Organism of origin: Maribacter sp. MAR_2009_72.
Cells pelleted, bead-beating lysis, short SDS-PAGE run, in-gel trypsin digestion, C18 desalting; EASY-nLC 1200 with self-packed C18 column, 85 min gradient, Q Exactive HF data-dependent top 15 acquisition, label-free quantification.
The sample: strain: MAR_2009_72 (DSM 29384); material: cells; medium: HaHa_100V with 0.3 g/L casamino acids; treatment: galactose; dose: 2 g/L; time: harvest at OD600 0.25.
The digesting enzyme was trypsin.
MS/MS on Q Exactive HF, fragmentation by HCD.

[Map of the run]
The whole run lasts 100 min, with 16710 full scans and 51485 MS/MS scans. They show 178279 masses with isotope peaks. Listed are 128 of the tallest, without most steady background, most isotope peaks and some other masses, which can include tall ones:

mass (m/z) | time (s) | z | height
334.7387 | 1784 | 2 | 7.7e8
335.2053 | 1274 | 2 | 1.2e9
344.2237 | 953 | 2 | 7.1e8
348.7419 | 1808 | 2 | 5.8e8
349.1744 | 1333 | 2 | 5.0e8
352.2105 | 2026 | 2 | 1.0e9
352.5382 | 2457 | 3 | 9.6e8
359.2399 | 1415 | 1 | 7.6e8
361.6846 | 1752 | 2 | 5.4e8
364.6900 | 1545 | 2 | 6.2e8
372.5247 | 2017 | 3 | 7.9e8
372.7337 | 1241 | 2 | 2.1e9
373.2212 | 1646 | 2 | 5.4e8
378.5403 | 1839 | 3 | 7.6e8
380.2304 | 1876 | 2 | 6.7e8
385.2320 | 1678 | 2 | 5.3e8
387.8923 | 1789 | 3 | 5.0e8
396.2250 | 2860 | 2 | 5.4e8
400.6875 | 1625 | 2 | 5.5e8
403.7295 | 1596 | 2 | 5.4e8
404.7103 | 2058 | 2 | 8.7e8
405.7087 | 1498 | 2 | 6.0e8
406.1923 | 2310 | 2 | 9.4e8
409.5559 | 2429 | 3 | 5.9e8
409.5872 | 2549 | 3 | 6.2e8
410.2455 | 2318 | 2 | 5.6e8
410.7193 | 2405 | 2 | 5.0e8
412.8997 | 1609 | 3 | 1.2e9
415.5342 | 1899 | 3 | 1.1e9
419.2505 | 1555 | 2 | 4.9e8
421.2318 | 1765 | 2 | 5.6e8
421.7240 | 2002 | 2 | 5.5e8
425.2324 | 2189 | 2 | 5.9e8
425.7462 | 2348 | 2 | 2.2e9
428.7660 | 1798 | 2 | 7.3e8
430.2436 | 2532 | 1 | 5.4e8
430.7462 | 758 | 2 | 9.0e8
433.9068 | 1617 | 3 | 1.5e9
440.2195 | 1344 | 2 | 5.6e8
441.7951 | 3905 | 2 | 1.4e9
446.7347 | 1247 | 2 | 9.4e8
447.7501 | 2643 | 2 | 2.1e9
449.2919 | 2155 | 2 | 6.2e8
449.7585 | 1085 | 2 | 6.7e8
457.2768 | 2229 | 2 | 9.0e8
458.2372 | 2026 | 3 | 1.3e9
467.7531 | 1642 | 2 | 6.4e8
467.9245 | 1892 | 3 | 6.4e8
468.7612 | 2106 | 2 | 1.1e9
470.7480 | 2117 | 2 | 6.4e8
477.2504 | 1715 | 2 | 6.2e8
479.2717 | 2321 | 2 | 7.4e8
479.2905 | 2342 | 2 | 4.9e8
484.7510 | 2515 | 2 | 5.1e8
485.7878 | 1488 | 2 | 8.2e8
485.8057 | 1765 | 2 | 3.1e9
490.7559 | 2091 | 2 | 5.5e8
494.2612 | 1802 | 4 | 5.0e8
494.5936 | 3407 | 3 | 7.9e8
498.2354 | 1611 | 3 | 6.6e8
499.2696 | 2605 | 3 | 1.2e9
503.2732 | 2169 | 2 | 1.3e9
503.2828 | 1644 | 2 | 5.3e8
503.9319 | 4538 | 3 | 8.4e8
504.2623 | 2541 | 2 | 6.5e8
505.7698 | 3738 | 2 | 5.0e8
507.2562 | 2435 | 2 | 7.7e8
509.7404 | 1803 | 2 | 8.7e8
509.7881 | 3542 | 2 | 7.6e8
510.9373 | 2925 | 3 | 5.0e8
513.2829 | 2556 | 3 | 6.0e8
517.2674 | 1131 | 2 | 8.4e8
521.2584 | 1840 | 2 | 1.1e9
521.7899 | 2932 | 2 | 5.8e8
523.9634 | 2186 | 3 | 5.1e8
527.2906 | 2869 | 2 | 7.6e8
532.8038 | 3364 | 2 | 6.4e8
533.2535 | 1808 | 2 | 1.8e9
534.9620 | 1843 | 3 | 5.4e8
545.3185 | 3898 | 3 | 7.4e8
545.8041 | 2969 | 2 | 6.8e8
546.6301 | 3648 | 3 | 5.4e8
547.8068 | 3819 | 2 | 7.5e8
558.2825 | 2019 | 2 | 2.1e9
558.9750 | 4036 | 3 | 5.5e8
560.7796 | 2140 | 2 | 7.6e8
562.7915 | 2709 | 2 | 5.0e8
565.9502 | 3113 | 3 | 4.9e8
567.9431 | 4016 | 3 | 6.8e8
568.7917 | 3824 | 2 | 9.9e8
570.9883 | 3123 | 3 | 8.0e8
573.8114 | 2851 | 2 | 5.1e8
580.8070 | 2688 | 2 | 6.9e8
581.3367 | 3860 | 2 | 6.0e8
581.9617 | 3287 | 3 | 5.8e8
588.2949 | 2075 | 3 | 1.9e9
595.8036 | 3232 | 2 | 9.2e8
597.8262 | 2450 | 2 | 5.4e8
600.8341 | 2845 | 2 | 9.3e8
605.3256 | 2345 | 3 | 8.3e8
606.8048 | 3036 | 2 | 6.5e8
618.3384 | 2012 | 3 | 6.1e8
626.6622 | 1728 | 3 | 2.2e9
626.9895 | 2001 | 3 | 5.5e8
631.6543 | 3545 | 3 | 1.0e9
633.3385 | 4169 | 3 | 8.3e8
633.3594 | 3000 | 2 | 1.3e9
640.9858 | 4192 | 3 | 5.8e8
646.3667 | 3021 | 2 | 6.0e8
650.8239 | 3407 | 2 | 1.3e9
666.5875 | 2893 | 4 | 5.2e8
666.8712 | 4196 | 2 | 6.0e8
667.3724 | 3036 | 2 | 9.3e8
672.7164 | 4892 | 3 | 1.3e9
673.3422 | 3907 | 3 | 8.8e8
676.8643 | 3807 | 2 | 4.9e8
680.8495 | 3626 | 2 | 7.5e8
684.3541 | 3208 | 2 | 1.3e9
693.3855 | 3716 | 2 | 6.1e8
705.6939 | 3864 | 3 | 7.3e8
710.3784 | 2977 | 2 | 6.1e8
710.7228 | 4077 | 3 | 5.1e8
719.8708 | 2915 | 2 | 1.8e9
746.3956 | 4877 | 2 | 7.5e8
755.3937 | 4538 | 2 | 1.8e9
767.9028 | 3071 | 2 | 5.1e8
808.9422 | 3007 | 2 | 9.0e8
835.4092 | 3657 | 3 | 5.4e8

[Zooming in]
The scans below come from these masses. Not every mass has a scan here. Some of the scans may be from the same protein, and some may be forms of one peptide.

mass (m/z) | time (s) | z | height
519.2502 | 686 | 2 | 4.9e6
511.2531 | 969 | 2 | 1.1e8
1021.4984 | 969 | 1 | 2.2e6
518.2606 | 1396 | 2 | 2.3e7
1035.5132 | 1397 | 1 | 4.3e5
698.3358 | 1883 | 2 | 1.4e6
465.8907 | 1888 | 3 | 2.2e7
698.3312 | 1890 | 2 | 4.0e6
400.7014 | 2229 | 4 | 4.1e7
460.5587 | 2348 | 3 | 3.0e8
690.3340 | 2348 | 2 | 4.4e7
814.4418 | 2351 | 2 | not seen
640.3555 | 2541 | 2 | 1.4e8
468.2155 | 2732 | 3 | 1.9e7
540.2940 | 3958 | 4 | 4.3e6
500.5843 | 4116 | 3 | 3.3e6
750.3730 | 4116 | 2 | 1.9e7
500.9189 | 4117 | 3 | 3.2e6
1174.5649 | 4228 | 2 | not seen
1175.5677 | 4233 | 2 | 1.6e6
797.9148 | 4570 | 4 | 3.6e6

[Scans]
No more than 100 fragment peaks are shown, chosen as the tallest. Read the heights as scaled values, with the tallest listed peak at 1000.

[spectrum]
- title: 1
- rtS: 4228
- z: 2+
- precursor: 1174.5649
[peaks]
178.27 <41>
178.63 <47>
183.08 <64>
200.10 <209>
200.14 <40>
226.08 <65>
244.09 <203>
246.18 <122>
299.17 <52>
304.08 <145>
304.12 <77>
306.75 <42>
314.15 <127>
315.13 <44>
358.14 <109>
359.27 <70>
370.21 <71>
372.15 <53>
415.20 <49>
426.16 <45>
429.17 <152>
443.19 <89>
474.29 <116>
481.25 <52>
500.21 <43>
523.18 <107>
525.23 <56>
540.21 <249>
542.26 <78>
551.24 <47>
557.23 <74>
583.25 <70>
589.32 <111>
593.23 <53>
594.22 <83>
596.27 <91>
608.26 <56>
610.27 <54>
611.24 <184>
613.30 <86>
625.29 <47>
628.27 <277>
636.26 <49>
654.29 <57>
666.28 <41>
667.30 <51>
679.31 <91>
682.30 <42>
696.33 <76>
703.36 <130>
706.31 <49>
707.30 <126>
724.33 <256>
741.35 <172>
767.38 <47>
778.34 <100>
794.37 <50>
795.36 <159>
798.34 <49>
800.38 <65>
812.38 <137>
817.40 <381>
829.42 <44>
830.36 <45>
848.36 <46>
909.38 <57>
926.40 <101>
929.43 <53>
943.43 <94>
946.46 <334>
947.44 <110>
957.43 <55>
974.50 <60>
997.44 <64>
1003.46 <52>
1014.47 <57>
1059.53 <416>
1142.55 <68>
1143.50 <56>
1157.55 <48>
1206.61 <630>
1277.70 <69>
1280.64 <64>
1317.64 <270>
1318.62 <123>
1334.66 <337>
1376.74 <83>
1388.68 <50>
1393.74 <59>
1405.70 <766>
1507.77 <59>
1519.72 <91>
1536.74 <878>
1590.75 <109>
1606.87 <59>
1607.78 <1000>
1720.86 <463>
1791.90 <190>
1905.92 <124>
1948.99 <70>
Proposed sequence: AQNENALAMAQFLENNDDIVK
Chance of being right: 0.99
Identified fragments: 183.08 is b2-NH3+ | 200.10 is b2+ | 226.08 is internal-NE-H2O | 244.09 is internal-NE | 246.18 is y2+ | 299.17 is internal-NAL | 314.15 is b3+ | 315.13 is internal-ENA | 358.14 is internal-NEN | 359.27 is y3+ | 370.21 is internal-NALA | 372.15 is internal-QNE | 426.16 is b4-NH3+ | 429.17 is internal-NENA | 443.19 is b4+ | 474.29 is y4+ | 540.21 is b5-NH3+ | 557.23 is b5+ | 589.32 is y5+ | 610.27 is b6-H2O+ | 611.24 is b6-NH3+ | 628.27 is b6+ | 703.36 is y6+ | 724.33 is b7-NH3+ | 741.35 is b7+ | 794.37 is b8-H2O+ | 795.36 is b8-NH3+ | 800.38 is y7-NH3+ | 812.38 is b8+ | 817.40 is y7+ | 926.40 is b9-NH3+ | 929.43 is y8-NH3+ | 943.43 is b9+ | 946.46 is y8+ | 997.44 is b10-NH3+ | 1014.47 is b10+ | 1059.53 is y9+ | 1142.55 is b11+ | 1206.61 is y10+ | 1317.64 is y11-NH3+ | 1334.66 is y11+ | 1388.68 is y12-NH3+ | 1405.70 is y12+ | 1519.72 is y13-NH3+ | 1536.74 is y13+ | 1590.75 is y14-NH3+ | 1607.78 is y14+ | 1720.86 is y15+ | 1791.90 is y16+ | 1905.92 is y17+

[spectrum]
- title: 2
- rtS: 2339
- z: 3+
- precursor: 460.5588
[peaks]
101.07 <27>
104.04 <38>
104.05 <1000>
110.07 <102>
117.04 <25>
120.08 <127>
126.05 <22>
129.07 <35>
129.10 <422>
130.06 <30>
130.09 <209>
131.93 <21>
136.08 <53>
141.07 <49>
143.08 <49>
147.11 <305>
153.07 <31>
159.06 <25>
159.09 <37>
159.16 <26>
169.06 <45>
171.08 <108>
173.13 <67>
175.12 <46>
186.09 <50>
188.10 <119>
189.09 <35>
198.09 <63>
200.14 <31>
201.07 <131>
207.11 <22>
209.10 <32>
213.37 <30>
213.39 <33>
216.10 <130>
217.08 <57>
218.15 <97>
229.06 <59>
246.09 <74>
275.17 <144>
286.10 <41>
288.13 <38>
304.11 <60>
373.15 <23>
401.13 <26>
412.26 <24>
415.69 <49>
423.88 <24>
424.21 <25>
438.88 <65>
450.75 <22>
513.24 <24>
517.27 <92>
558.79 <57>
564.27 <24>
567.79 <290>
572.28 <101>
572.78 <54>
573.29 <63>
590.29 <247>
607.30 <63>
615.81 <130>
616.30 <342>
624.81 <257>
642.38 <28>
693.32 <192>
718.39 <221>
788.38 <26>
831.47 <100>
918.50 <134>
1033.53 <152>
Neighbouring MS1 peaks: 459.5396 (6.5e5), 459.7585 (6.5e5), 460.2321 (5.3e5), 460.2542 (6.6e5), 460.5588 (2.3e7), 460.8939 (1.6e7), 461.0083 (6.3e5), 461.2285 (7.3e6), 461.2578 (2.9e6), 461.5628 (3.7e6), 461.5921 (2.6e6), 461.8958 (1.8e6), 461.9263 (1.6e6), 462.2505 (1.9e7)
Proposed sequence: MNTDSLKEWGAK
Chance of being right: 0.99
Identified fragments: 101.07 is internal-GA-CO | 104.05 is M immonium | 129.07 is internal-GA | 129.10 is y1-H2O+ | 130.09 is y1-NH3+ | 147.11 is y1+ | 159.09 is W immonium | 188.10 is internal-NT-CO | 189.09 is internal-TD-CO | 198.09 is internal-NT-H2O | 200.14 is y2-H2O+ | 216.10 is internal-NT | 217.08 is internal-TD | 218.15 is y2+ | 229.06 is b2-NH3+ | 246.09 is b2+ | 275.17 is y3+ | 286.10 is internal-TDS-H2O | 304.11 is internal-TDS | 373.15 is internal-EWG | 450.75 is y8-H2O++ | 517.27 is y9++ | 558.79 is y10-H2O++ | 567.79 is y10++ | 572.28 is y5-H2O+ | 590.29 is y5+ | 615.81 is y11-H2O++ | 616.30 is y11-NH3++ | 624.81 is y11++ | 718.39 is y6+ | 831.47 is y7+ | 918.50 is y8+ | 1033.53 is y9+

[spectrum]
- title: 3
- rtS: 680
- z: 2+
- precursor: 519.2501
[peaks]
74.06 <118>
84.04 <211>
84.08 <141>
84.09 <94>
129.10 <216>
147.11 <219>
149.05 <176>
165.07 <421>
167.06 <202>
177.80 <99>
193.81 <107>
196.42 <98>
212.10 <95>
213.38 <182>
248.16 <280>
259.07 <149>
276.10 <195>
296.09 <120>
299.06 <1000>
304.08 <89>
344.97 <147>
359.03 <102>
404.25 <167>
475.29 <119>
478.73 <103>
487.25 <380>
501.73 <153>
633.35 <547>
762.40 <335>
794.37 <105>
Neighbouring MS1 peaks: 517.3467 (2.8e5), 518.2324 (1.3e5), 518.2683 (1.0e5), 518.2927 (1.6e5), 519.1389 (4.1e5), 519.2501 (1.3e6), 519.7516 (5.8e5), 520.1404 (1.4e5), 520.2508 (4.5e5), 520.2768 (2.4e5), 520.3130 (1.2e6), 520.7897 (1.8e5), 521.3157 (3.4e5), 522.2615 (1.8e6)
Proposed sequence: M[Oxidation]QESAAGVTK
Chance of being right: 0.99
Identified fragments: 74.06 is T immonium | 84.04 is E-H2O immonium | 84.08 is K-NH3 immonium | 129.10 is y1-H2O+ | 147.11 is y1+ | 212.10 is b2-CH4SO+ | 248.16 is y2+ | 259.07 is b2-NH3+ | 276.10 is b2+ | 404.25 is y4+ | 475.29 is y5+ | 487.25 is prec-CH4SO++ | 633.35 is y7+ | 762.40 is y8+

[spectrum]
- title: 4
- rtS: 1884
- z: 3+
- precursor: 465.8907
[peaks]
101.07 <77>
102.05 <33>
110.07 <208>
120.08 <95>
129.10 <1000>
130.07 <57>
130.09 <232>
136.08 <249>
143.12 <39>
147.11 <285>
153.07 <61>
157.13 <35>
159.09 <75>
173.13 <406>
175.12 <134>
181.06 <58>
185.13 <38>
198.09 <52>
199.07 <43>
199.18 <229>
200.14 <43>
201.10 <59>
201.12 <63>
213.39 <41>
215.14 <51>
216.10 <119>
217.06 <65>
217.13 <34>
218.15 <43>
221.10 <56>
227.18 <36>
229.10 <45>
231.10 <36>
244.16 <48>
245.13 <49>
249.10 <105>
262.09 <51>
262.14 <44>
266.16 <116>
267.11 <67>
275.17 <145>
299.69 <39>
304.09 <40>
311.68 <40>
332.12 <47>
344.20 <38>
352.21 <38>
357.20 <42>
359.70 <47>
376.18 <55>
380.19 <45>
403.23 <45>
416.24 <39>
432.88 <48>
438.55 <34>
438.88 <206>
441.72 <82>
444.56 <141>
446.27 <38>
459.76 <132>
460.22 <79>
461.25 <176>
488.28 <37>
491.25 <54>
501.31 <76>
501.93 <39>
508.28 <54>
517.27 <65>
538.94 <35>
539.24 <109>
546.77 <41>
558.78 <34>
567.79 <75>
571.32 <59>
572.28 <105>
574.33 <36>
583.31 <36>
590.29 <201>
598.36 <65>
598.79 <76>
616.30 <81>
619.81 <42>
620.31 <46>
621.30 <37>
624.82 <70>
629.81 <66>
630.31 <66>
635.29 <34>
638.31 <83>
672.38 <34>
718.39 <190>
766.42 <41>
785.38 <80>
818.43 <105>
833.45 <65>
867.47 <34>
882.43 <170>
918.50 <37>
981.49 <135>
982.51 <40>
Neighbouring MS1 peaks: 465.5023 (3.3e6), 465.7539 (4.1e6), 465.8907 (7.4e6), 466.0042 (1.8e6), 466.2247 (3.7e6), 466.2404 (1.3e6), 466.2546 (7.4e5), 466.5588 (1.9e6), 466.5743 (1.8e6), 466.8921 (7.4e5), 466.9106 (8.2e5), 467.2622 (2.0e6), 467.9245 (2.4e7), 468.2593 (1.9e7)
Compared with scan 2, this peptide measures about 16.00 Da heavier. Recurring here: scan 2's y2+, y3+, y5+, y6+, y8+, y9++, y10++ and y11++. Moved by the same mass: that scan's b2+ to 262.09.
Proposed sequence: M[Oxidation]NTDSLKEWGAK
Chance of being right: 0.99
Identified fragments: 102.05 is E immonium | 129.10 is y1-H2O+ | 130.09 is y1-NH3+ | 147.11 is y1+ | 159.09 is W immonium | 198.09 is b2-CH4SO+ | 200.14 is y2-H2O+ | 201.12 is y2-NH3+ | 218.15 is y2+ | 262.09 is b2+ | 275.17 is y3+ | 359.70 is y6++ | 416.24 is y7++ | 444.56 is prec-CH4SO+++ | 459.76 is y8++ | 460.22 is prec-NH3+++ | 461.25 is y4+ | 517.27 is y9++ | 558.78 is y10-H2O++ | 567.79 is y10++ | 572.28 is y5-H2O+ | 590.29 is y5+ | 616.30 is y11-NH3++ | 624.82 is y11++ | 718.39 is y6+ | 918.50 is y8+

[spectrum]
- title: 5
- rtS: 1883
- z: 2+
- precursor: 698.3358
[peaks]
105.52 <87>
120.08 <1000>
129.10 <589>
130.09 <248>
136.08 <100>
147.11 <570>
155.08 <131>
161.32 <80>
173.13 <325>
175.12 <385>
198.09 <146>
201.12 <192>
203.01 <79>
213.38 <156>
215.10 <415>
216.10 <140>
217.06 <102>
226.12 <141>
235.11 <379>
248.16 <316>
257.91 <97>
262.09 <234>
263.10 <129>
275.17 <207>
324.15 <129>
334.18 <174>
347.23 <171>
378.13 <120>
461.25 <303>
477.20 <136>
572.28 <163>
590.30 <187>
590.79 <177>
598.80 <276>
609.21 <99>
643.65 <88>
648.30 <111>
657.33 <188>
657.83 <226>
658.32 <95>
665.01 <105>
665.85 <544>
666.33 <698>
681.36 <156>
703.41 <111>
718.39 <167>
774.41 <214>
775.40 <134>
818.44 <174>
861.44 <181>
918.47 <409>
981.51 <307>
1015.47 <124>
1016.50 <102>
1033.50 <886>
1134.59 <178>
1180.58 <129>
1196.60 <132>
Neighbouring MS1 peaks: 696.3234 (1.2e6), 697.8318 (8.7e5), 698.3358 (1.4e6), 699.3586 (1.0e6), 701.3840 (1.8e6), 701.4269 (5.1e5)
The same neutral mass as scan 4, at another charge and at about the same time. Recurring here: scan 4's b2+, y1+, y3+, y4+, y5+ and y6+.
Proposed sequence: M[Oxidation]NTDSLKEWGAK
Chance of being right: 0.99
Identified fragments: 129.10 is y1-H2O+ | 130.09 is y1-NH3+ | 147.11 is y1+ | 198.09 is b2-CH4SO+ | 201.12 is y2-NH3+ | 262.09 is b2+ | 275.17 is y3+ | 461.25 is y4+ | 572.28 is y5-H2O+ | 590.30 is y5+ | 666.33 is prec-CH4SO++ | 718.39 is y6+ | 1016.50 is y9-NH3+ | 1134.59 is y10+

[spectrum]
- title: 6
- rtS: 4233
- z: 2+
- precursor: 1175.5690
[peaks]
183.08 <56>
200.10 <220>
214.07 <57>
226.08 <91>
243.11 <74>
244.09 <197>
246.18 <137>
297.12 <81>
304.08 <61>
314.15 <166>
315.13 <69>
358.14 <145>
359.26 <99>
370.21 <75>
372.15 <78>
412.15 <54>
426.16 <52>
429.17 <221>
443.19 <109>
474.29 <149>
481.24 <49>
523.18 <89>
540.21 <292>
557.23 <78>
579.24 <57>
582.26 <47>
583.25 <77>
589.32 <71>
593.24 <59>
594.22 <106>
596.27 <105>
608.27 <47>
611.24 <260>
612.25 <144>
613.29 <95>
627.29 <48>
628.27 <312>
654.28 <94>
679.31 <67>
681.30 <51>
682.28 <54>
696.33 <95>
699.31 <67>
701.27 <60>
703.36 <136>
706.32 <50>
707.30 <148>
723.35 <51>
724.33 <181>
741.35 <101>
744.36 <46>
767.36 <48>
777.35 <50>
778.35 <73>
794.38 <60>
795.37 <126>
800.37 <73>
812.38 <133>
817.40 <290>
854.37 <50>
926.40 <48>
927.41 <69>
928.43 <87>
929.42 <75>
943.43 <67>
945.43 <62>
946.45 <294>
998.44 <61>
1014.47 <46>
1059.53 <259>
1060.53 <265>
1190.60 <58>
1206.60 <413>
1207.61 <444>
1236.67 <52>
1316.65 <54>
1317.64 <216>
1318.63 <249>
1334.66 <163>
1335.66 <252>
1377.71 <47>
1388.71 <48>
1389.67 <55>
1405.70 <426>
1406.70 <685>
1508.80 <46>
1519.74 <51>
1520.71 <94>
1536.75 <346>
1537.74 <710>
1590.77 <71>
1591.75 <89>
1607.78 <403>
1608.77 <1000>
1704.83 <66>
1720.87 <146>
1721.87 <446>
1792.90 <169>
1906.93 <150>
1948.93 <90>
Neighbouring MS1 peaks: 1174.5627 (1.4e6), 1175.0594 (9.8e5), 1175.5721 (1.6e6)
Proposed sequence: AQNENALAMAQFLENNDDIVK at M+2
Chance of being right: 0.99
Identified fragments: 183.08 is b2-NH3+ | 200.10 is b2+ | 226.08 is internal-NE-H2O | 243.11 is internal-QN | 244.09 is internal-NE | 246.18 is y2+ | 297.12 is b3-NH3+ | 314.15 is b3+ | 358.14 is internal-NEN | 359.26 is y3+ | 370.21 is internal-NALA | 372.15 is internal-QNE | 426.16 is b4-NH3+ | 429.17 is internal-NENA | 443.19 is b4+ | 474.29 is y4+ | 540.21 is b5-NH3+ | 557.23 is b5+ | 589.32 is y5+ | 611.24 is b6-NH3+ | 628.27 is b6+ | 703.36 is y6+ | 723.35 is b7-H2O+ | 724.33 is b7-NH3+ | 741.35 is b7+ | 794.38 is b8-H2O+ | 795.37 is b8-NH3+ | 800.37 is y7-NH3+ | 812.38 is b8+ | 817.40 is y7+ | 926.40 is b9-NH3+ | 927.41 is b9-NH3+ iso1 | 928.43 is y8-H2O+ | 929.42 is y8-NH3+ | 943.43 is b9+ | 946.45 is y8+ | 1014.47 is b10+ | 1059.53 is y9+ | 1060.53 is y9+ iso1 | 1206.60 is y10+ | 1207.61 is y10+ iso1 | 1316.65 is y11-H2O+ | 1317.64 is y11-NH3+ | 1334.66 is y11+ | 1335.66 is y11+ iso1 | 1405.70 is y12+ | 1406.70 is y12+ iso1 | 1536.75 is y13+ | 1607.78 is y14+ | 1608.77 is y14+ iso1 | 1720.87 is y15+ | 1721.87 is y15+ iso1

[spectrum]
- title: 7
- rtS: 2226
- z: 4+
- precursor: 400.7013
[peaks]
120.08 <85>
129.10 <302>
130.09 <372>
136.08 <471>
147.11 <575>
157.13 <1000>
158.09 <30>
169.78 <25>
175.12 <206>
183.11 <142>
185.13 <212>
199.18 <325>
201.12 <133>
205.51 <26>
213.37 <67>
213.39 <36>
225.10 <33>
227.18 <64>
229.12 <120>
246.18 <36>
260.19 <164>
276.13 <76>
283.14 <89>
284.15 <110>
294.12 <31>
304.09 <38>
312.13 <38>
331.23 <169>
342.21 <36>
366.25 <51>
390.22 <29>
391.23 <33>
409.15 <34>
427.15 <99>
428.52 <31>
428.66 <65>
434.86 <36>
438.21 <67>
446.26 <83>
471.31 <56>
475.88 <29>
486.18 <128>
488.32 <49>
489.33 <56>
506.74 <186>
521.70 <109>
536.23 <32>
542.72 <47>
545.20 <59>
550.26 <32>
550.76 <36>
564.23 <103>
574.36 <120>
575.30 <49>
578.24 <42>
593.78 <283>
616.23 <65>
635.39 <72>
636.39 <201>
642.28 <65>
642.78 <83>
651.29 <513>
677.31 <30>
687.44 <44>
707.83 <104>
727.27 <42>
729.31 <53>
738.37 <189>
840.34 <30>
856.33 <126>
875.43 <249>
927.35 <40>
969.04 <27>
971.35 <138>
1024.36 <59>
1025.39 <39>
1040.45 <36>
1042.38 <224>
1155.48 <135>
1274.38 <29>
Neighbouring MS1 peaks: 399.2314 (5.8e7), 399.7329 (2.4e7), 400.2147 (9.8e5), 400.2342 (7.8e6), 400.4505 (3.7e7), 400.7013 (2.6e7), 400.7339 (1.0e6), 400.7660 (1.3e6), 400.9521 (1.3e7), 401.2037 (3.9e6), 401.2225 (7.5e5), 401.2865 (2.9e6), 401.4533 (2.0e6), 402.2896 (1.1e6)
Proposed sequence: no confident match

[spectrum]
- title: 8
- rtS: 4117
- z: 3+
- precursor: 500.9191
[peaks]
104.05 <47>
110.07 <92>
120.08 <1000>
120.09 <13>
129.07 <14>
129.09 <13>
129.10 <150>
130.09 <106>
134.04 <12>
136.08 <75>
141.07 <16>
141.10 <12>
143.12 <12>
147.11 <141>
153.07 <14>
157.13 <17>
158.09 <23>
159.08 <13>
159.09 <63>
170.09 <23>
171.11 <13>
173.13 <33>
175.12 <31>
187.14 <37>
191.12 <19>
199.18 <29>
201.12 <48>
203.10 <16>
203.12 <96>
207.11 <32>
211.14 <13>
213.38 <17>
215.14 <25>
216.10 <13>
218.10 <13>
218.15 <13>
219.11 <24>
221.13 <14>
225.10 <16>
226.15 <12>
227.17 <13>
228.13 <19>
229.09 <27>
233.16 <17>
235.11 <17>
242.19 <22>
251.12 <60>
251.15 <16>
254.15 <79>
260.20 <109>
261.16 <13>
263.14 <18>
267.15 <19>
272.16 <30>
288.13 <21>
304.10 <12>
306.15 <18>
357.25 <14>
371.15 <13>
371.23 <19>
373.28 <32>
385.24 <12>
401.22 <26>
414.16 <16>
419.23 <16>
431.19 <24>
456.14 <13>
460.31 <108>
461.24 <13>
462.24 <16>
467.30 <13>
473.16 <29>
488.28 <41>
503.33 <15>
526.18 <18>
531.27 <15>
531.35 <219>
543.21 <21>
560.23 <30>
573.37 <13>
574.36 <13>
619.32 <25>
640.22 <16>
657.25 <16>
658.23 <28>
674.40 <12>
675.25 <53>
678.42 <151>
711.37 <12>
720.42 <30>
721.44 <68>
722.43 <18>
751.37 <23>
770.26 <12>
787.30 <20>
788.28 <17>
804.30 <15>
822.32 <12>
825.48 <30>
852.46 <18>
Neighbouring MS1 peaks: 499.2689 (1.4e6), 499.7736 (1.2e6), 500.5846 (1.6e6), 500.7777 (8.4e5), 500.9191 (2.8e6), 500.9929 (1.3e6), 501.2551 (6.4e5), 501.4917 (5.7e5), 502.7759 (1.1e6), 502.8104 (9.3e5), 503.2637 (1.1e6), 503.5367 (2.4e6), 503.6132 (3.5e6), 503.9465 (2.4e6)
Proposed sequence: TTNNEDFFASLIK at M+1
Chance of being right: 0.99
Identified fragments: 120.08 is F immonium | 129.10 is y1-H2O+ | 130.09 is y1-NH3+ | 141.07 is internal-AS-H2O | 147.11 is y1+ | 159.08 is internal-AS | 173.13 is internal-SL-CO | 187.14 is y3++ | 191.12 is internal-FA-CO | 199.18 is internal-LI-CO | 201.12 is internal-SL | 203.10 is b2+ | 216.10 is internal-TN | 219.11 is internal-FA | 227.17 is internal-LI | 229.09 is internal-NN | 242.19 is y2-H2O+ | 254.15 is internal-ASL-H2O | 260.20 is y2+ | 272.16 is internal-ASL | 288.13 is internal-FAS-H2O | 306.15 is internal-FAS | 373.28 is y3+ | 385.24 is internal-ASLI | 414.16 is b4-NH3+ | 419.23 is internal-FASL | 431.19 is b4+ | 460.31 is y4+ | 462.24 is y8-NH3++ | 473.16 is internal-NNED | 531.35 is y5+ | 543.21 is b5-NH3+ | 560.23 is b5+ | 657.25 is b6-H2O+ | 658.23 is b6-NH3+ | 675.25 is b6+ | 678.42 is y6+ | 804.30 is b7-H2O+ | 822.32 is b7+ | 825.48 is y7+

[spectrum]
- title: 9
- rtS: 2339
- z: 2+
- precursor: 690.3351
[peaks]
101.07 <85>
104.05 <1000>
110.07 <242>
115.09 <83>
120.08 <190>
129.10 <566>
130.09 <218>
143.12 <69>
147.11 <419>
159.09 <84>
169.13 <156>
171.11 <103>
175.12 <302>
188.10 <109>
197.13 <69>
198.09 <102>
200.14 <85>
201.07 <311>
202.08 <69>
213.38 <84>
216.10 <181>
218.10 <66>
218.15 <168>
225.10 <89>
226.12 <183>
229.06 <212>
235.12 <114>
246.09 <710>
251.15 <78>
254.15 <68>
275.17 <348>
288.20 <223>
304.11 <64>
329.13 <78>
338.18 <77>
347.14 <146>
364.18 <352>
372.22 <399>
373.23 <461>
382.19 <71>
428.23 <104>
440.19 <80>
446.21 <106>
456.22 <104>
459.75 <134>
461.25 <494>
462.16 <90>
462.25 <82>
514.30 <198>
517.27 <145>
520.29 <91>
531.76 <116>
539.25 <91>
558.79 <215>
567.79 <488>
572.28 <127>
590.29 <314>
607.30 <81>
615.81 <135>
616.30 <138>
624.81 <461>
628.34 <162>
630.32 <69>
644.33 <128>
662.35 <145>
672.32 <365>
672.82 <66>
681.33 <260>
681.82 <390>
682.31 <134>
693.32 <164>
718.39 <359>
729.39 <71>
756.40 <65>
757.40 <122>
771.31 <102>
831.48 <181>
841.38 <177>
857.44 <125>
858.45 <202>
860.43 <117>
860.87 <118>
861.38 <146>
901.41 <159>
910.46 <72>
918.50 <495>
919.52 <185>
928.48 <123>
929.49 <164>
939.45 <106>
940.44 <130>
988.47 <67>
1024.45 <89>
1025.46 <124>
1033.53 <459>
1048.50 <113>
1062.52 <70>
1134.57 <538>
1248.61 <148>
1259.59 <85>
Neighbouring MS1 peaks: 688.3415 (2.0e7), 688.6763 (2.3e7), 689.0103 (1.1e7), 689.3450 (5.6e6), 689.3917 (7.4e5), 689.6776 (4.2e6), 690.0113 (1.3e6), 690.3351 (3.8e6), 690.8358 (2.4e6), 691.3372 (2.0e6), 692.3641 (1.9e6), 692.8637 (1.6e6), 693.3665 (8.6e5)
Same neutral mass as scan 2, in a different charge state and at about the same time. Recurring here: scan 2's y3+, y5+, y6+, y8+, y9+, y9++, y10++ and y11++.
Proposed sequence: MNTDSLKEWGAK
Chance of being right: 0.99
Identified fragments: 104.05 is M immonium | 129.10 is y1-H2O+ | 130.09 is y1-NH3+ | 147.11 is y1+ | 159.09 is W immonium | 188.10 is internal-NT-CO | 198.09 is internal-NT-H2O | 200.14 is y2-H2O+ | 216.10 is internal-NT | 218.10 is a2+ | 218.15 is y2+ | 229.06 is b2-NH3+ | 246.09 is b2+ | 275.17 is y3+ | 304.11 is internal-TDS | 329.13 is b3-H2O+ | 347.14 is b3+ | 459.75 is y8++ | 461.25 is y4+ | 462.16 is b4+ | 517.27 is y9++ | 558.79 is y10-H2O++ | 567.79 is y10++ | 572.28 is y5-H2O+ | 590.29 is y5+ | 615.81 is y11-H2O++ | 616.30 is y11-NH3++ | 624.81 is y11++ | 681.33 is prec-H2O++ | 681.82 is prec-NH3++ | 718.39 is y6+ | 901.41 is b8-H2O+ | 918.50 is y8+ | 1033.53 is y9+ | 1134.57 is y10+ | 1248.61 is y11+

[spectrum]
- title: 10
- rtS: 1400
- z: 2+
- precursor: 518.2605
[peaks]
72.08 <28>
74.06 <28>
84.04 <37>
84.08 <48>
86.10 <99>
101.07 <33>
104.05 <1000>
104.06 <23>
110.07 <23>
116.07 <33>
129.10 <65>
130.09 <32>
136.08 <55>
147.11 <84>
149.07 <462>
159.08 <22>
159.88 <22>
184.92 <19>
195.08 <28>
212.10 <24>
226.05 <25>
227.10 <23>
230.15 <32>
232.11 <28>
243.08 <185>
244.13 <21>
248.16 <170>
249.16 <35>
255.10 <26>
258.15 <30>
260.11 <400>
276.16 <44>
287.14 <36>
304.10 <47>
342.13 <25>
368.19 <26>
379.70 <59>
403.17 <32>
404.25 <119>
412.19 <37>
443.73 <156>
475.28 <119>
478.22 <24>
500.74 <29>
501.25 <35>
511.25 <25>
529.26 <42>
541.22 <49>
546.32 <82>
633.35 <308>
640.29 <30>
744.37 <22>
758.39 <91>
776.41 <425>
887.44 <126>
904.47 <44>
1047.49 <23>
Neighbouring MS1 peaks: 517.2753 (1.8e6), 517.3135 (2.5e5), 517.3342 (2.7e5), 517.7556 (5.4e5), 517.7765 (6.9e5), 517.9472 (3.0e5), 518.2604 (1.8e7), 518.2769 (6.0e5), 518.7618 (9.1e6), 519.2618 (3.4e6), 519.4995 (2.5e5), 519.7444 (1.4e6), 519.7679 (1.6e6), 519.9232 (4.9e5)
Against scan 3, this peptide measures about 1.98 Da lighter. Recurring here: that scan's y1+, y2+, y4+, y5+ and y7+.
Proposed sequence: MQE[Methyl]SAAGVTK
Chance of being right: 0.90
Identified fragments: 72.08 is V immonium | 74.06 is T immonium | 84.04 is Q-NH3 immonium | 84.08 is K-NH3 immonium | 101.07 is Q immonium | 104.05 is M immonium | 129.10 is y1-H2O+ | 130.09 is y1-NH3+ | 147.11 is y1+ | 159.08 is internal-SA | 230.15 is y2-H2O+ | 232.11 is a2+ | 243.08 is b2-NH3+ | 248.16 is y2+ | 258.15 is internal-GVT | 260.11 is b2+ | 287.14 is internal-SAAG | 379.70 is y8-H2O++ | 403.17 is b3+ | 404.25 is y4+ | 443.73 is y9-H2O++ | 475.28 is y5+ | 546.32 is y6+ | 633.35 is y7+ | 758.39 is y8-H2O+ | 776.41 is y8+ | 887.44 is y9-NH3+ | 904.47 is y9+

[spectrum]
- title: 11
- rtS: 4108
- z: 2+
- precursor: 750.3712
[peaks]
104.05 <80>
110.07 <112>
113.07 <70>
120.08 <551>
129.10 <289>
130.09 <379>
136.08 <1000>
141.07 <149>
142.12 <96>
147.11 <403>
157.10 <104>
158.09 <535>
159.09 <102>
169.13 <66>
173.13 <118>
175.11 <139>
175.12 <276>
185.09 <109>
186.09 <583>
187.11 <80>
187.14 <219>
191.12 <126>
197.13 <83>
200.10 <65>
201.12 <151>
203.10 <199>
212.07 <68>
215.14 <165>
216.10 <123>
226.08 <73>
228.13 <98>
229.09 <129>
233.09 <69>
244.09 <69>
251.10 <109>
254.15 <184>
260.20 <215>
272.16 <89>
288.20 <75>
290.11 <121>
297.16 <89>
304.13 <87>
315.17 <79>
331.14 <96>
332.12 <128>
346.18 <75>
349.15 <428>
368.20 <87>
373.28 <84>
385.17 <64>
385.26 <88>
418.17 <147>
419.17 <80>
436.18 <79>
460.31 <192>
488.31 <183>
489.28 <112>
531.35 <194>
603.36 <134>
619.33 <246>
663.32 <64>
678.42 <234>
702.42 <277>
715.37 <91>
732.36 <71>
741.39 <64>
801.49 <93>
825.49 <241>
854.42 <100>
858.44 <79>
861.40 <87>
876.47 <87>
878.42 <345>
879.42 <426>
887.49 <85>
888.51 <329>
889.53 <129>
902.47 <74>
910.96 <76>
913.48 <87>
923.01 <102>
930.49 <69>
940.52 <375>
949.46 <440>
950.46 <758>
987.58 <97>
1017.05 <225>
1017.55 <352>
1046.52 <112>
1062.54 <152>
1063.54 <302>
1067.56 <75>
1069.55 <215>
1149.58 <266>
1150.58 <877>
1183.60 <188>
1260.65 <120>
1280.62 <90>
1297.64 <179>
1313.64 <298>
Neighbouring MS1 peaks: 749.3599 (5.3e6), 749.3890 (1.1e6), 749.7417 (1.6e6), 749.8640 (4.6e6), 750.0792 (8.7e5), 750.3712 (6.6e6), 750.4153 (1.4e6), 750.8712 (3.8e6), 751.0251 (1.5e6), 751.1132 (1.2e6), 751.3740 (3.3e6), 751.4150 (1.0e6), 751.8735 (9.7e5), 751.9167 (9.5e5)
Proposed sequence: TTNNEDFFASLIK
Chance of being right: 0.99
Identified fragments: 120.08 is F immonium | 129.10 is y1-H2O+ | 130.09 is y1-NH3+ | 147.11 is y1+ | 175.11 is a2+ | 185.09 is b2-H2O+ | 203.10 is b2+ | 260.20 is y2+ | 373.28 is y3+ | 460.31 is y4+ | 531.35 is y5+ | 678.42 is y6+ | 825.49 is y7+ | 940.52 is y8+ | 1069.55 is y9+ | 1183.60 is y10+ | 1280.62 is y11-NH3+ | 1297.64 is y11+
Likely also present: LTGMAFRVPTADVSVVDLTVR [z=3] - 215.14 is b2+ | 272.16 is b3+ | 702.42 is y6+ | 876.47 is b8+ | 888.51 is y8+ | 987.58 is y9+ | 1260.65 is b12+

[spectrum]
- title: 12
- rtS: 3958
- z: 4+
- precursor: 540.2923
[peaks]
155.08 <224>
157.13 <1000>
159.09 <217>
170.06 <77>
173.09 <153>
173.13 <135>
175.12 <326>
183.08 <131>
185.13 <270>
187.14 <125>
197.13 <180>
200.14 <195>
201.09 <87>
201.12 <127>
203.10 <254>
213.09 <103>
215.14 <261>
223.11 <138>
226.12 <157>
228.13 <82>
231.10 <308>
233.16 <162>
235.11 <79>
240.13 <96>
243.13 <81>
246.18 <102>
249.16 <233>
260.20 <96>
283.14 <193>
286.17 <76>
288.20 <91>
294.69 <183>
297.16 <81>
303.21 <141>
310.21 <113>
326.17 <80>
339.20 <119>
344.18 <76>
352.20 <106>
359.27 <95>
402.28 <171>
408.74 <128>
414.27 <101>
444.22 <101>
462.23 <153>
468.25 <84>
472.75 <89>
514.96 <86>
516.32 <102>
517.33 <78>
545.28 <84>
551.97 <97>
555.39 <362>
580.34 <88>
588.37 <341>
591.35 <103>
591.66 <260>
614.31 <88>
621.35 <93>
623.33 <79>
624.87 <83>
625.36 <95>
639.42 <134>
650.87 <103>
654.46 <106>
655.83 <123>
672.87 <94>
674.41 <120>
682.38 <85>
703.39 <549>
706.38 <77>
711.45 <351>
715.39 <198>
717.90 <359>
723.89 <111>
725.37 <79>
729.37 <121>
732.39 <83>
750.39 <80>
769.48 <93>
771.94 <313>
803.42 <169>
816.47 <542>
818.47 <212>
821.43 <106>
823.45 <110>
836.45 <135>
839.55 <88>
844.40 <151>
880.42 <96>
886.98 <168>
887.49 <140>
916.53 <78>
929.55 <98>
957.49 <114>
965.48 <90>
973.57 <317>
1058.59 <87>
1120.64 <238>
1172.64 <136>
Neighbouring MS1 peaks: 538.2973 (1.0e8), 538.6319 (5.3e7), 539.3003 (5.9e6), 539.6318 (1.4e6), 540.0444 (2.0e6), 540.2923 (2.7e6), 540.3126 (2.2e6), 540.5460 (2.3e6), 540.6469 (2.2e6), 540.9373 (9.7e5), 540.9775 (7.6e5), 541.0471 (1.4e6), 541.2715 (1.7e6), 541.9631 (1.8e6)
Proposed sequence: EAALTEIEKNEILDWVKR at M+1
Chance of being right: 0.99
Identified fragments: 159.09 is W immonium | 173.09 is a2+ | 175.12 is y1+ | 183.08 is b2-H2O+ | 201.09 is b2+ | 286.17 is y4-NH3++ | 294.69 is y4++ | 303.21 is y2+ | 326.17 is internal-LTE-H2O | 344.18 is internal-LTE | 352.20 is y5++ | 402.28 is y3+ | 408.74 is y6++ | 468.25 is b5-H2O+ | 514.96 is y12+++ | 588.37 is y4+ | 591.66 is y14+++ | 650.87 is y10++ | 703.39 is y5+ | 706.38 is y11-H2O++ | 715.39 is y11++ | 771.94 is y12++ | 816.47 is y6+ | 836.45 is y13++ | 886.98 is y14++ | 929.55 is y7+ | 1058.59 is y8+ | 1172.64 is y9+

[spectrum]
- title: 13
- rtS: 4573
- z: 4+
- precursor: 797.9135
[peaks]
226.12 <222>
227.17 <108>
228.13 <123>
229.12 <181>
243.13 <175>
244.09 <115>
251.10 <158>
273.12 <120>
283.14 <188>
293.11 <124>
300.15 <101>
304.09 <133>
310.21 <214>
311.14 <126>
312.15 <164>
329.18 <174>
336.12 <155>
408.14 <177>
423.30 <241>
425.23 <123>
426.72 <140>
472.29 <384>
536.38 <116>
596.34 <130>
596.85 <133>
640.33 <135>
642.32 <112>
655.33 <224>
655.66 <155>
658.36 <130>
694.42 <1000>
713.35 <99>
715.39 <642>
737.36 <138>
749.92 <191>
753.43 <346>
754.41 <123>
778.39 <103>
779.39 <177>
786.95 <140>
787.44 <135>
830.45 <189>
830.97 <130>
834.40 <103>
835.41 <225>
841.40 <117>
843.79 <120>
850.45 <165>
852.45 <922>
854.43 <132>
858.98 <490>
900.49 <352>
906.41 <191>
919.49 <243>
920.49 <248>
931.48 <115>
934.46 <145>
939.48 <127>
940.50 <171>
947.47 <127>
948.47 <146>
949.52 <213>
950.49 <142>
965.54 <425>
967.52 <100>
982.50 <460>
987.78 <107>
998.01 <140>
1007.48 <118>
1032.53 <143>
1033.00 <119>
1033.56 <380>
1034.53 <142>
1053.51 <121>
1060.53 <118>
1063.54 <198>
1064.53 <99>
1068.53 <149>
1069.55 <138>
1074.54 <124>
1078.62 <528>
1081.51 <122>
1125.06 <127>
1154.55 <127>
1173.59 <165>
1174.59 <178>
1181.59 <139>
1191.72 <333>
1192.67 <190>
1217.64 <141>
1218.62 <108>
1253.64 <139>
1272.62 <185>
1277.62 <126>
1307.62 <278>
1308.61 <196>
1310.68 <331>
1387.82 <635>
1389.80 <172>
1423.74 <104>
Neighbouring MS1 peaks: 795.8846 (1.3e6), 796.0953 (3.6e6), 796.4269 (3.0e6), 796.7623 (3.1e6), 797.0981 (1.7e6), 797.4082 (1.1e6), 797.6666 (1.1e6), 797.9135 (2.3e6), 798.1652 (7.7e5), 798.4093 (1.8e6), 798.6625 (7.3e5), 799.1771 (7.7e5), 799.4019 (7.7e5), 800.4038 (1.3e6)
Proposed sequence: AKEPVDIFYEDYGSGQPVILIHGWPLSR at M+2
Chance of being right: 0.99
Identified fragments: 226.12 is internal-QP | 227.17 is internal-IL | 228.13 is y4-NH3++ | 229.12 is internal-DI | 273.12 is internal-SGQ | 283.14 is internal-GQP | 310.21 is internal-PVI | 311.14 is internal-FY | 312.15 is b3-NH3+ | 329.18 is b3+ | 336.12 is internal-DYG | 408.14 is internal-YED | 423.30 is internal-PVIL | 426.72 is y7++ | 472.29 is y4+ | 596.34 is y10++ | 596.85 is y10++ iso1 | 640.33 is b6+ | 658.36 is y5+ | 694.42 is y12++ | 715.39 is y6+ | 749.92 is y13-NH3++ | 753.43 is b7+ | 786.95 is y14++ | 830.45 is y15++ | 835.41 is y7-NH3+ | 852.45 is y7+ | 858.98 is y16++ | 900.49 is b8+ | 940.50 is y17++ | 965.54 is y8+ | 998.01 is y18++ | 1063.54 is b9+ | 1078.62 is y9+ | 1174.59 is b10-H2O+ | 1191.72 is y10+ | 1217.64 is y21++ | 1307.62 is b11+ | 1387.82 is y12+

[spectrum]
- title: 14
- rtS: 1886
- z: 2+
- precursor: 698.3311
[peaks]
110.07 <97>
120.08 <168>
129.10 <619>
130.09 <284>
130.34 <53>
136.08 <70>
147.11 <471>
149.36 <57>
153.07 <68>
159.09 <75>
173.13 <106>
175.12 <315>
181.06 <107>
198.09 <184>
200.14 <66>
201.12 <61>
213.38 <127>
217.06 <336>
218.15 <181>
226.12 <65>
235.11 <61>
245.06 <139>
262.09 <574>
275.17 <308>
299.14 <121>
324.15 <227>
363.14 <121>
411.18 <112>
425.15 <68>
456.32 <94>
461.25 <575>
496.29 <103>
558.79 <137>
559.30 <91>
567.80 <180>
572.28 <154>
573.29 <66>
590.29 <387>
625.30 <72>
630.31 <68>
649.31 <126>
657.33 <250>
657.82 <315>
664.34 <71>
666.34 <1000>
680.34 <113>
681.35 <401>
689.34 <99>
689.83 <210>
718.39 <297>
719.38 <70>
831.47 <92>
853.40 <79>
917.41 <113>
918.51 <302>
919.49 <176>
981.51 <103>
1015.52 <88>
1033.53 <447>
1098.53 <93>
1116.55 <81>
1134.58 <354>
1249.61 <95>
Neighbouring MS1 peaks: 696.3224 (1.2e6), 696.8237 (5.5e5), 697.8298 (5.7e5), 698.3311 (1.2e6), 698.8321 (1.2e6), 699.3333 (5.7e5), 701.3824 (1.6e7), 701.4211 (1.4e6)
The same neutral mass as scan 4, in a different charge state and at about the same time. Recurring here: that scan's y1+, y2+, y3+, y4+, y5+, y6+, y8+ and y10++.
Proposed sequence: M[Oxidation]NTDSLKEWGAK
Chance of being right: 0.99
Identified fragments: 129.10 is y1-H2O+ | 130.09 is y1-NH3+ | 147.11 is y1+ | 159.09 is W immonium | 198.09 is b2-CH4SO+ | 200.14 is y2-H2O+ | 201.12 is y2-NH3+ | 218.15 is y2+ | 245.06 is b2-NH3+ | 262.09 is b2+ | 275.17 is y3+ | 299.14 is b3-CH4SO+ | 363.14 is b3+ | 461.25 is y4+ | 558.79 is y10-H2O++ | 567.80 is y10++ | 572.28 is y5-H2O+ | 590.29 is y5+ | 666.34 is prec-CH4SO++ | 689.83 is prec-NH3++ | 718.39 is y6+ | 831.47 is y7+ | 917.41 is b8-H2O+ | 918.51 is y8+ | 1015.52 is y9-H2O+ | 1033.53 is y9+ | 1116.55 is y10-H2O+ | 1134.58 is y10+

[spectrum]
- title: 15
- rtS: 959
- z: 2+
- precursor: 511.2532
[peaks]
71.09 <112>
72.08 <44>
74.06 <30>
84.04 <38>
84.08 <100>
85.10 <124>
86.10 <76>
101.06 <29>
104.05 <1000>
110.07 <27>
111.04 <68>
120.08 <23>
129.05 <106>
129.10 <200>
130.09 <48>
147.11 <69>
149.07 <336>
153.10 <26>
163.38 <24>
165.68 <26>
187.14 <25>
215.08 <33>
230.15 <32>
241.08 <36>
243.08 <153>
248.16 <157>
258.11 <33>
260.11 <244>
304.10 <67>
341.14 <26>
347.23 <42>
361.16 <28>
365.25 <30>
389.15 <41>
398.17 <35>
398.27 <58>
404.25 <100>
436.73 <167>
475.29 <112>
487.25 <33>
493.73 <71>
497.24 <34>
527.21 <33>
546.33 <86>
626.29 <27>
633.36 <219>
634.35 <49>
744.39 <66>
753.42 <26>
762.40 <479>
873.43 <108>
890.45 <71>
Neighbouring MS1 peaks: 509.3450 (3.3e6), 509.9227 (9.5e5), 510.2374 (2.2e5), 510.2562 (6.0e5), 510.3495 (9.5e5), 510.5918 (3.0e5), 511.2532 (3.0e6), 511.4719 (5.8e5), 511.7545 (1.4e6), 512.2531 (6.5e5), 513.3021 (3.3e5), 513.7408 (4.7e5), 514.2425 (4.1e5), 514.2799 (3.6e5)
Relative to scan 10, the neutral mass is about 14.01 Da lighter. Recurring here: scan 10's b2+, y1+, y2+, y4+, y5+, y6+ and y7+. Moved by the same mass: scan 10's b3+ to 389.15, y8+ to 762.40, y9+ to 890.45.
Proposed sequence: MQESAAGVTK
Chance of being right: 0.99
Identified fragments: 72.08 is V immonium | 74.06 is T immonium | 84.04 is E-H2O immonium | 84.08 is K-NH3 immonium | 104.05 is M immonium | 129.10 is y1-H2O+ | 130.09 is y1-NH3+ | 147.11 is y1+ | 230.15 is y2-H2O+ | 243.08 is b2-NH3+ | 248.16 is y2+ | 258.11 is internal-QE | 260.11 is b2+ | 347.23 is y3+ | 361.16 is a3+ | 389.15 is b3+ | 404.25 is y4+ | 436.73 is y9-H2O++ | 475.29 is y5+ | 546.33 is y6+ | 633.36 is y7+ | 744.39 is y8-H2O+ | 762.40 is y8+ | 873.43 is y9-NH3+ | 890.45 is y9+

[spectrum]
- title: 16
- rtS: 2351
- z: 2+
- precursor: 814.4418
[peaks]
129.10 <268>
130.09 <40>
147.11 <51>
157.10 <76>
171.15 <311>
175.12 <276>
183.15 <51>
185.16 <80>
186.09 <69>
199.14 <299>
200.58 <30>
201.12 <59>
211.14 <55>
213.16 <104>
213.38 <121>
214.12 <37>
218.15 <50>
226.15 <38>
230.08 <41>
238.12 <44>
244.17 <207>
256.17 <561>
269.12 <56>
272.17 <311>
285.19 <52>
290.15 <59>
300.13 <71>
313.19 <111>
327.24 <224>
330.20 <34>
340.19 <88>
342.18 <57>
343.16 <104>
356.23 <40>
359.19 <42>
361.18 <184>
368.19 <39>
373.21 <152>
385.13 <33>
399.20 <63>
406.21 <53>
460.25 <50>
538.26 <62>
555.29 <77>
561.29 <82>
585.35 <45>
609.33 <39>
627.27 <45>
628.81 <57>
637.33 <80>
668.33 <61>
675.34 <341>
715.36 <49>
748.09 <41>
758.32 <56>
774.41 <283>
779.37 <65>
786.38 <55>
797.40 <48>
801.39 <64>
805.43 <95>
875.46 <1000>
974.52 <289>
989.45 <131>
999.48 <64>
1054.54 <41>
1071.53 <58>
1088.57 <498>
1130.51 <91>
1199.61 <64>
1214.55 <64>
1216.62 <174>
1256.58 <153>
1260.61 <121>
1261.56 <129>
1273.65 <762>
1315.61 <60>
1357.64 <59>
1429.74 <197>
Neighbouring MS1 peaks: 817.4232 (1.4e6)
Proposed sequence: VVGVGQNVTVNTVADR
Chance of being right: 0.99
Identified fragments: 129.10 is internal-VG-CO | 157.10 is internal-VG | 171.15 is a2+ | 175.12 is y1+ | 186.09 is internal-GQ | 199.14 is b2+ | 201.12 is internal-VT | 214.12 is internal-NV | 256.17 is b3+ | 290.15 is y2+ | 300.13 is internal-GQN | 313.19 is internal-VGVG | 342.18 is internal-QNV | 361.18 is y3+ | 399.20 is internal-VGQN | 460.25 is y4+ | 561.29 is y5+ | 628.81 is y12-NH3++ | 637.33 is y12++ | 675.34 is y6+ | 715.36 is y14++ | 774.41 is y7+ | 805.43 is prec-H2O++ | 875.46 is y8+ | 974.52 is y9+ | 1088.57 is y10+ | 1199.61 is y11-NH3+ | 1216.62 is y11+ | 1273.65 is y12+ | 1429.74 is y14+

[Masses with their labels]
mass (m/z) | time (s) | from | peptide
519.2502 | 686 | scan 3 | M[Oxidation]QESAAGVTK
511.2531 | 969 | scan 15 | MQESAAGVTK
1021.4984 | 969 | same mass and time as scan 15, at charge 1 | MQESAAGVTK
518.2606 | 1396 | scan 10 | MQE[Methyl]SAAGVTK
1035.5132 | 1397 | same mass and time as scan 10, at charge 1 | MQE[Methyl]SAAGVTK
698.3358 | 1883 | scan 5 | M[Oxidation]NTDSLKEWGAK
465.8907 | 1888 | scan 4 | M[Oxidation]NTDSLKEWGAK
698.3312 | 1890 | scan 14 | M[Oxidation]NTDSLKEWGAK
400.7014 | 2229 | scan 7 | unknown
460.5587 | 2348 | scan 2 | MNTDSLKEWGAK
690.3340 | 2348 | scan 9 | MNTDSLKEWGAK
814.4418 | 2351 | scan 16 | VVGVGQNVTVNTVADR
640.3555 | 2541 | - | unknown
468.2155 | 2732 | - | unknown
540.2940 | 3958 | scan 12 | EAALTEIEKNEILDWVKR at M+1
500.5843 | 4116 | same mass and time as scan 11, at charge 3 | TTNNEDFFASLIK
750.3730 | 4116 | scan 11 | TTNNEDFFASLIK
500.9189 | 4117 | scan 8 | TTNNEDFFASLIK at M+1
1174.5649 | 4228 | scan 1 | AQNENALAMAQFLENNDDIVK
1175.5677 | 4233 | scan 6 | AQNENALAMAQFLENNDDIVK at M+2
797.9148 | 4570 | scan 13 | AKEPVDIFYEDYGSGQPVILIHGWPLSR at M+2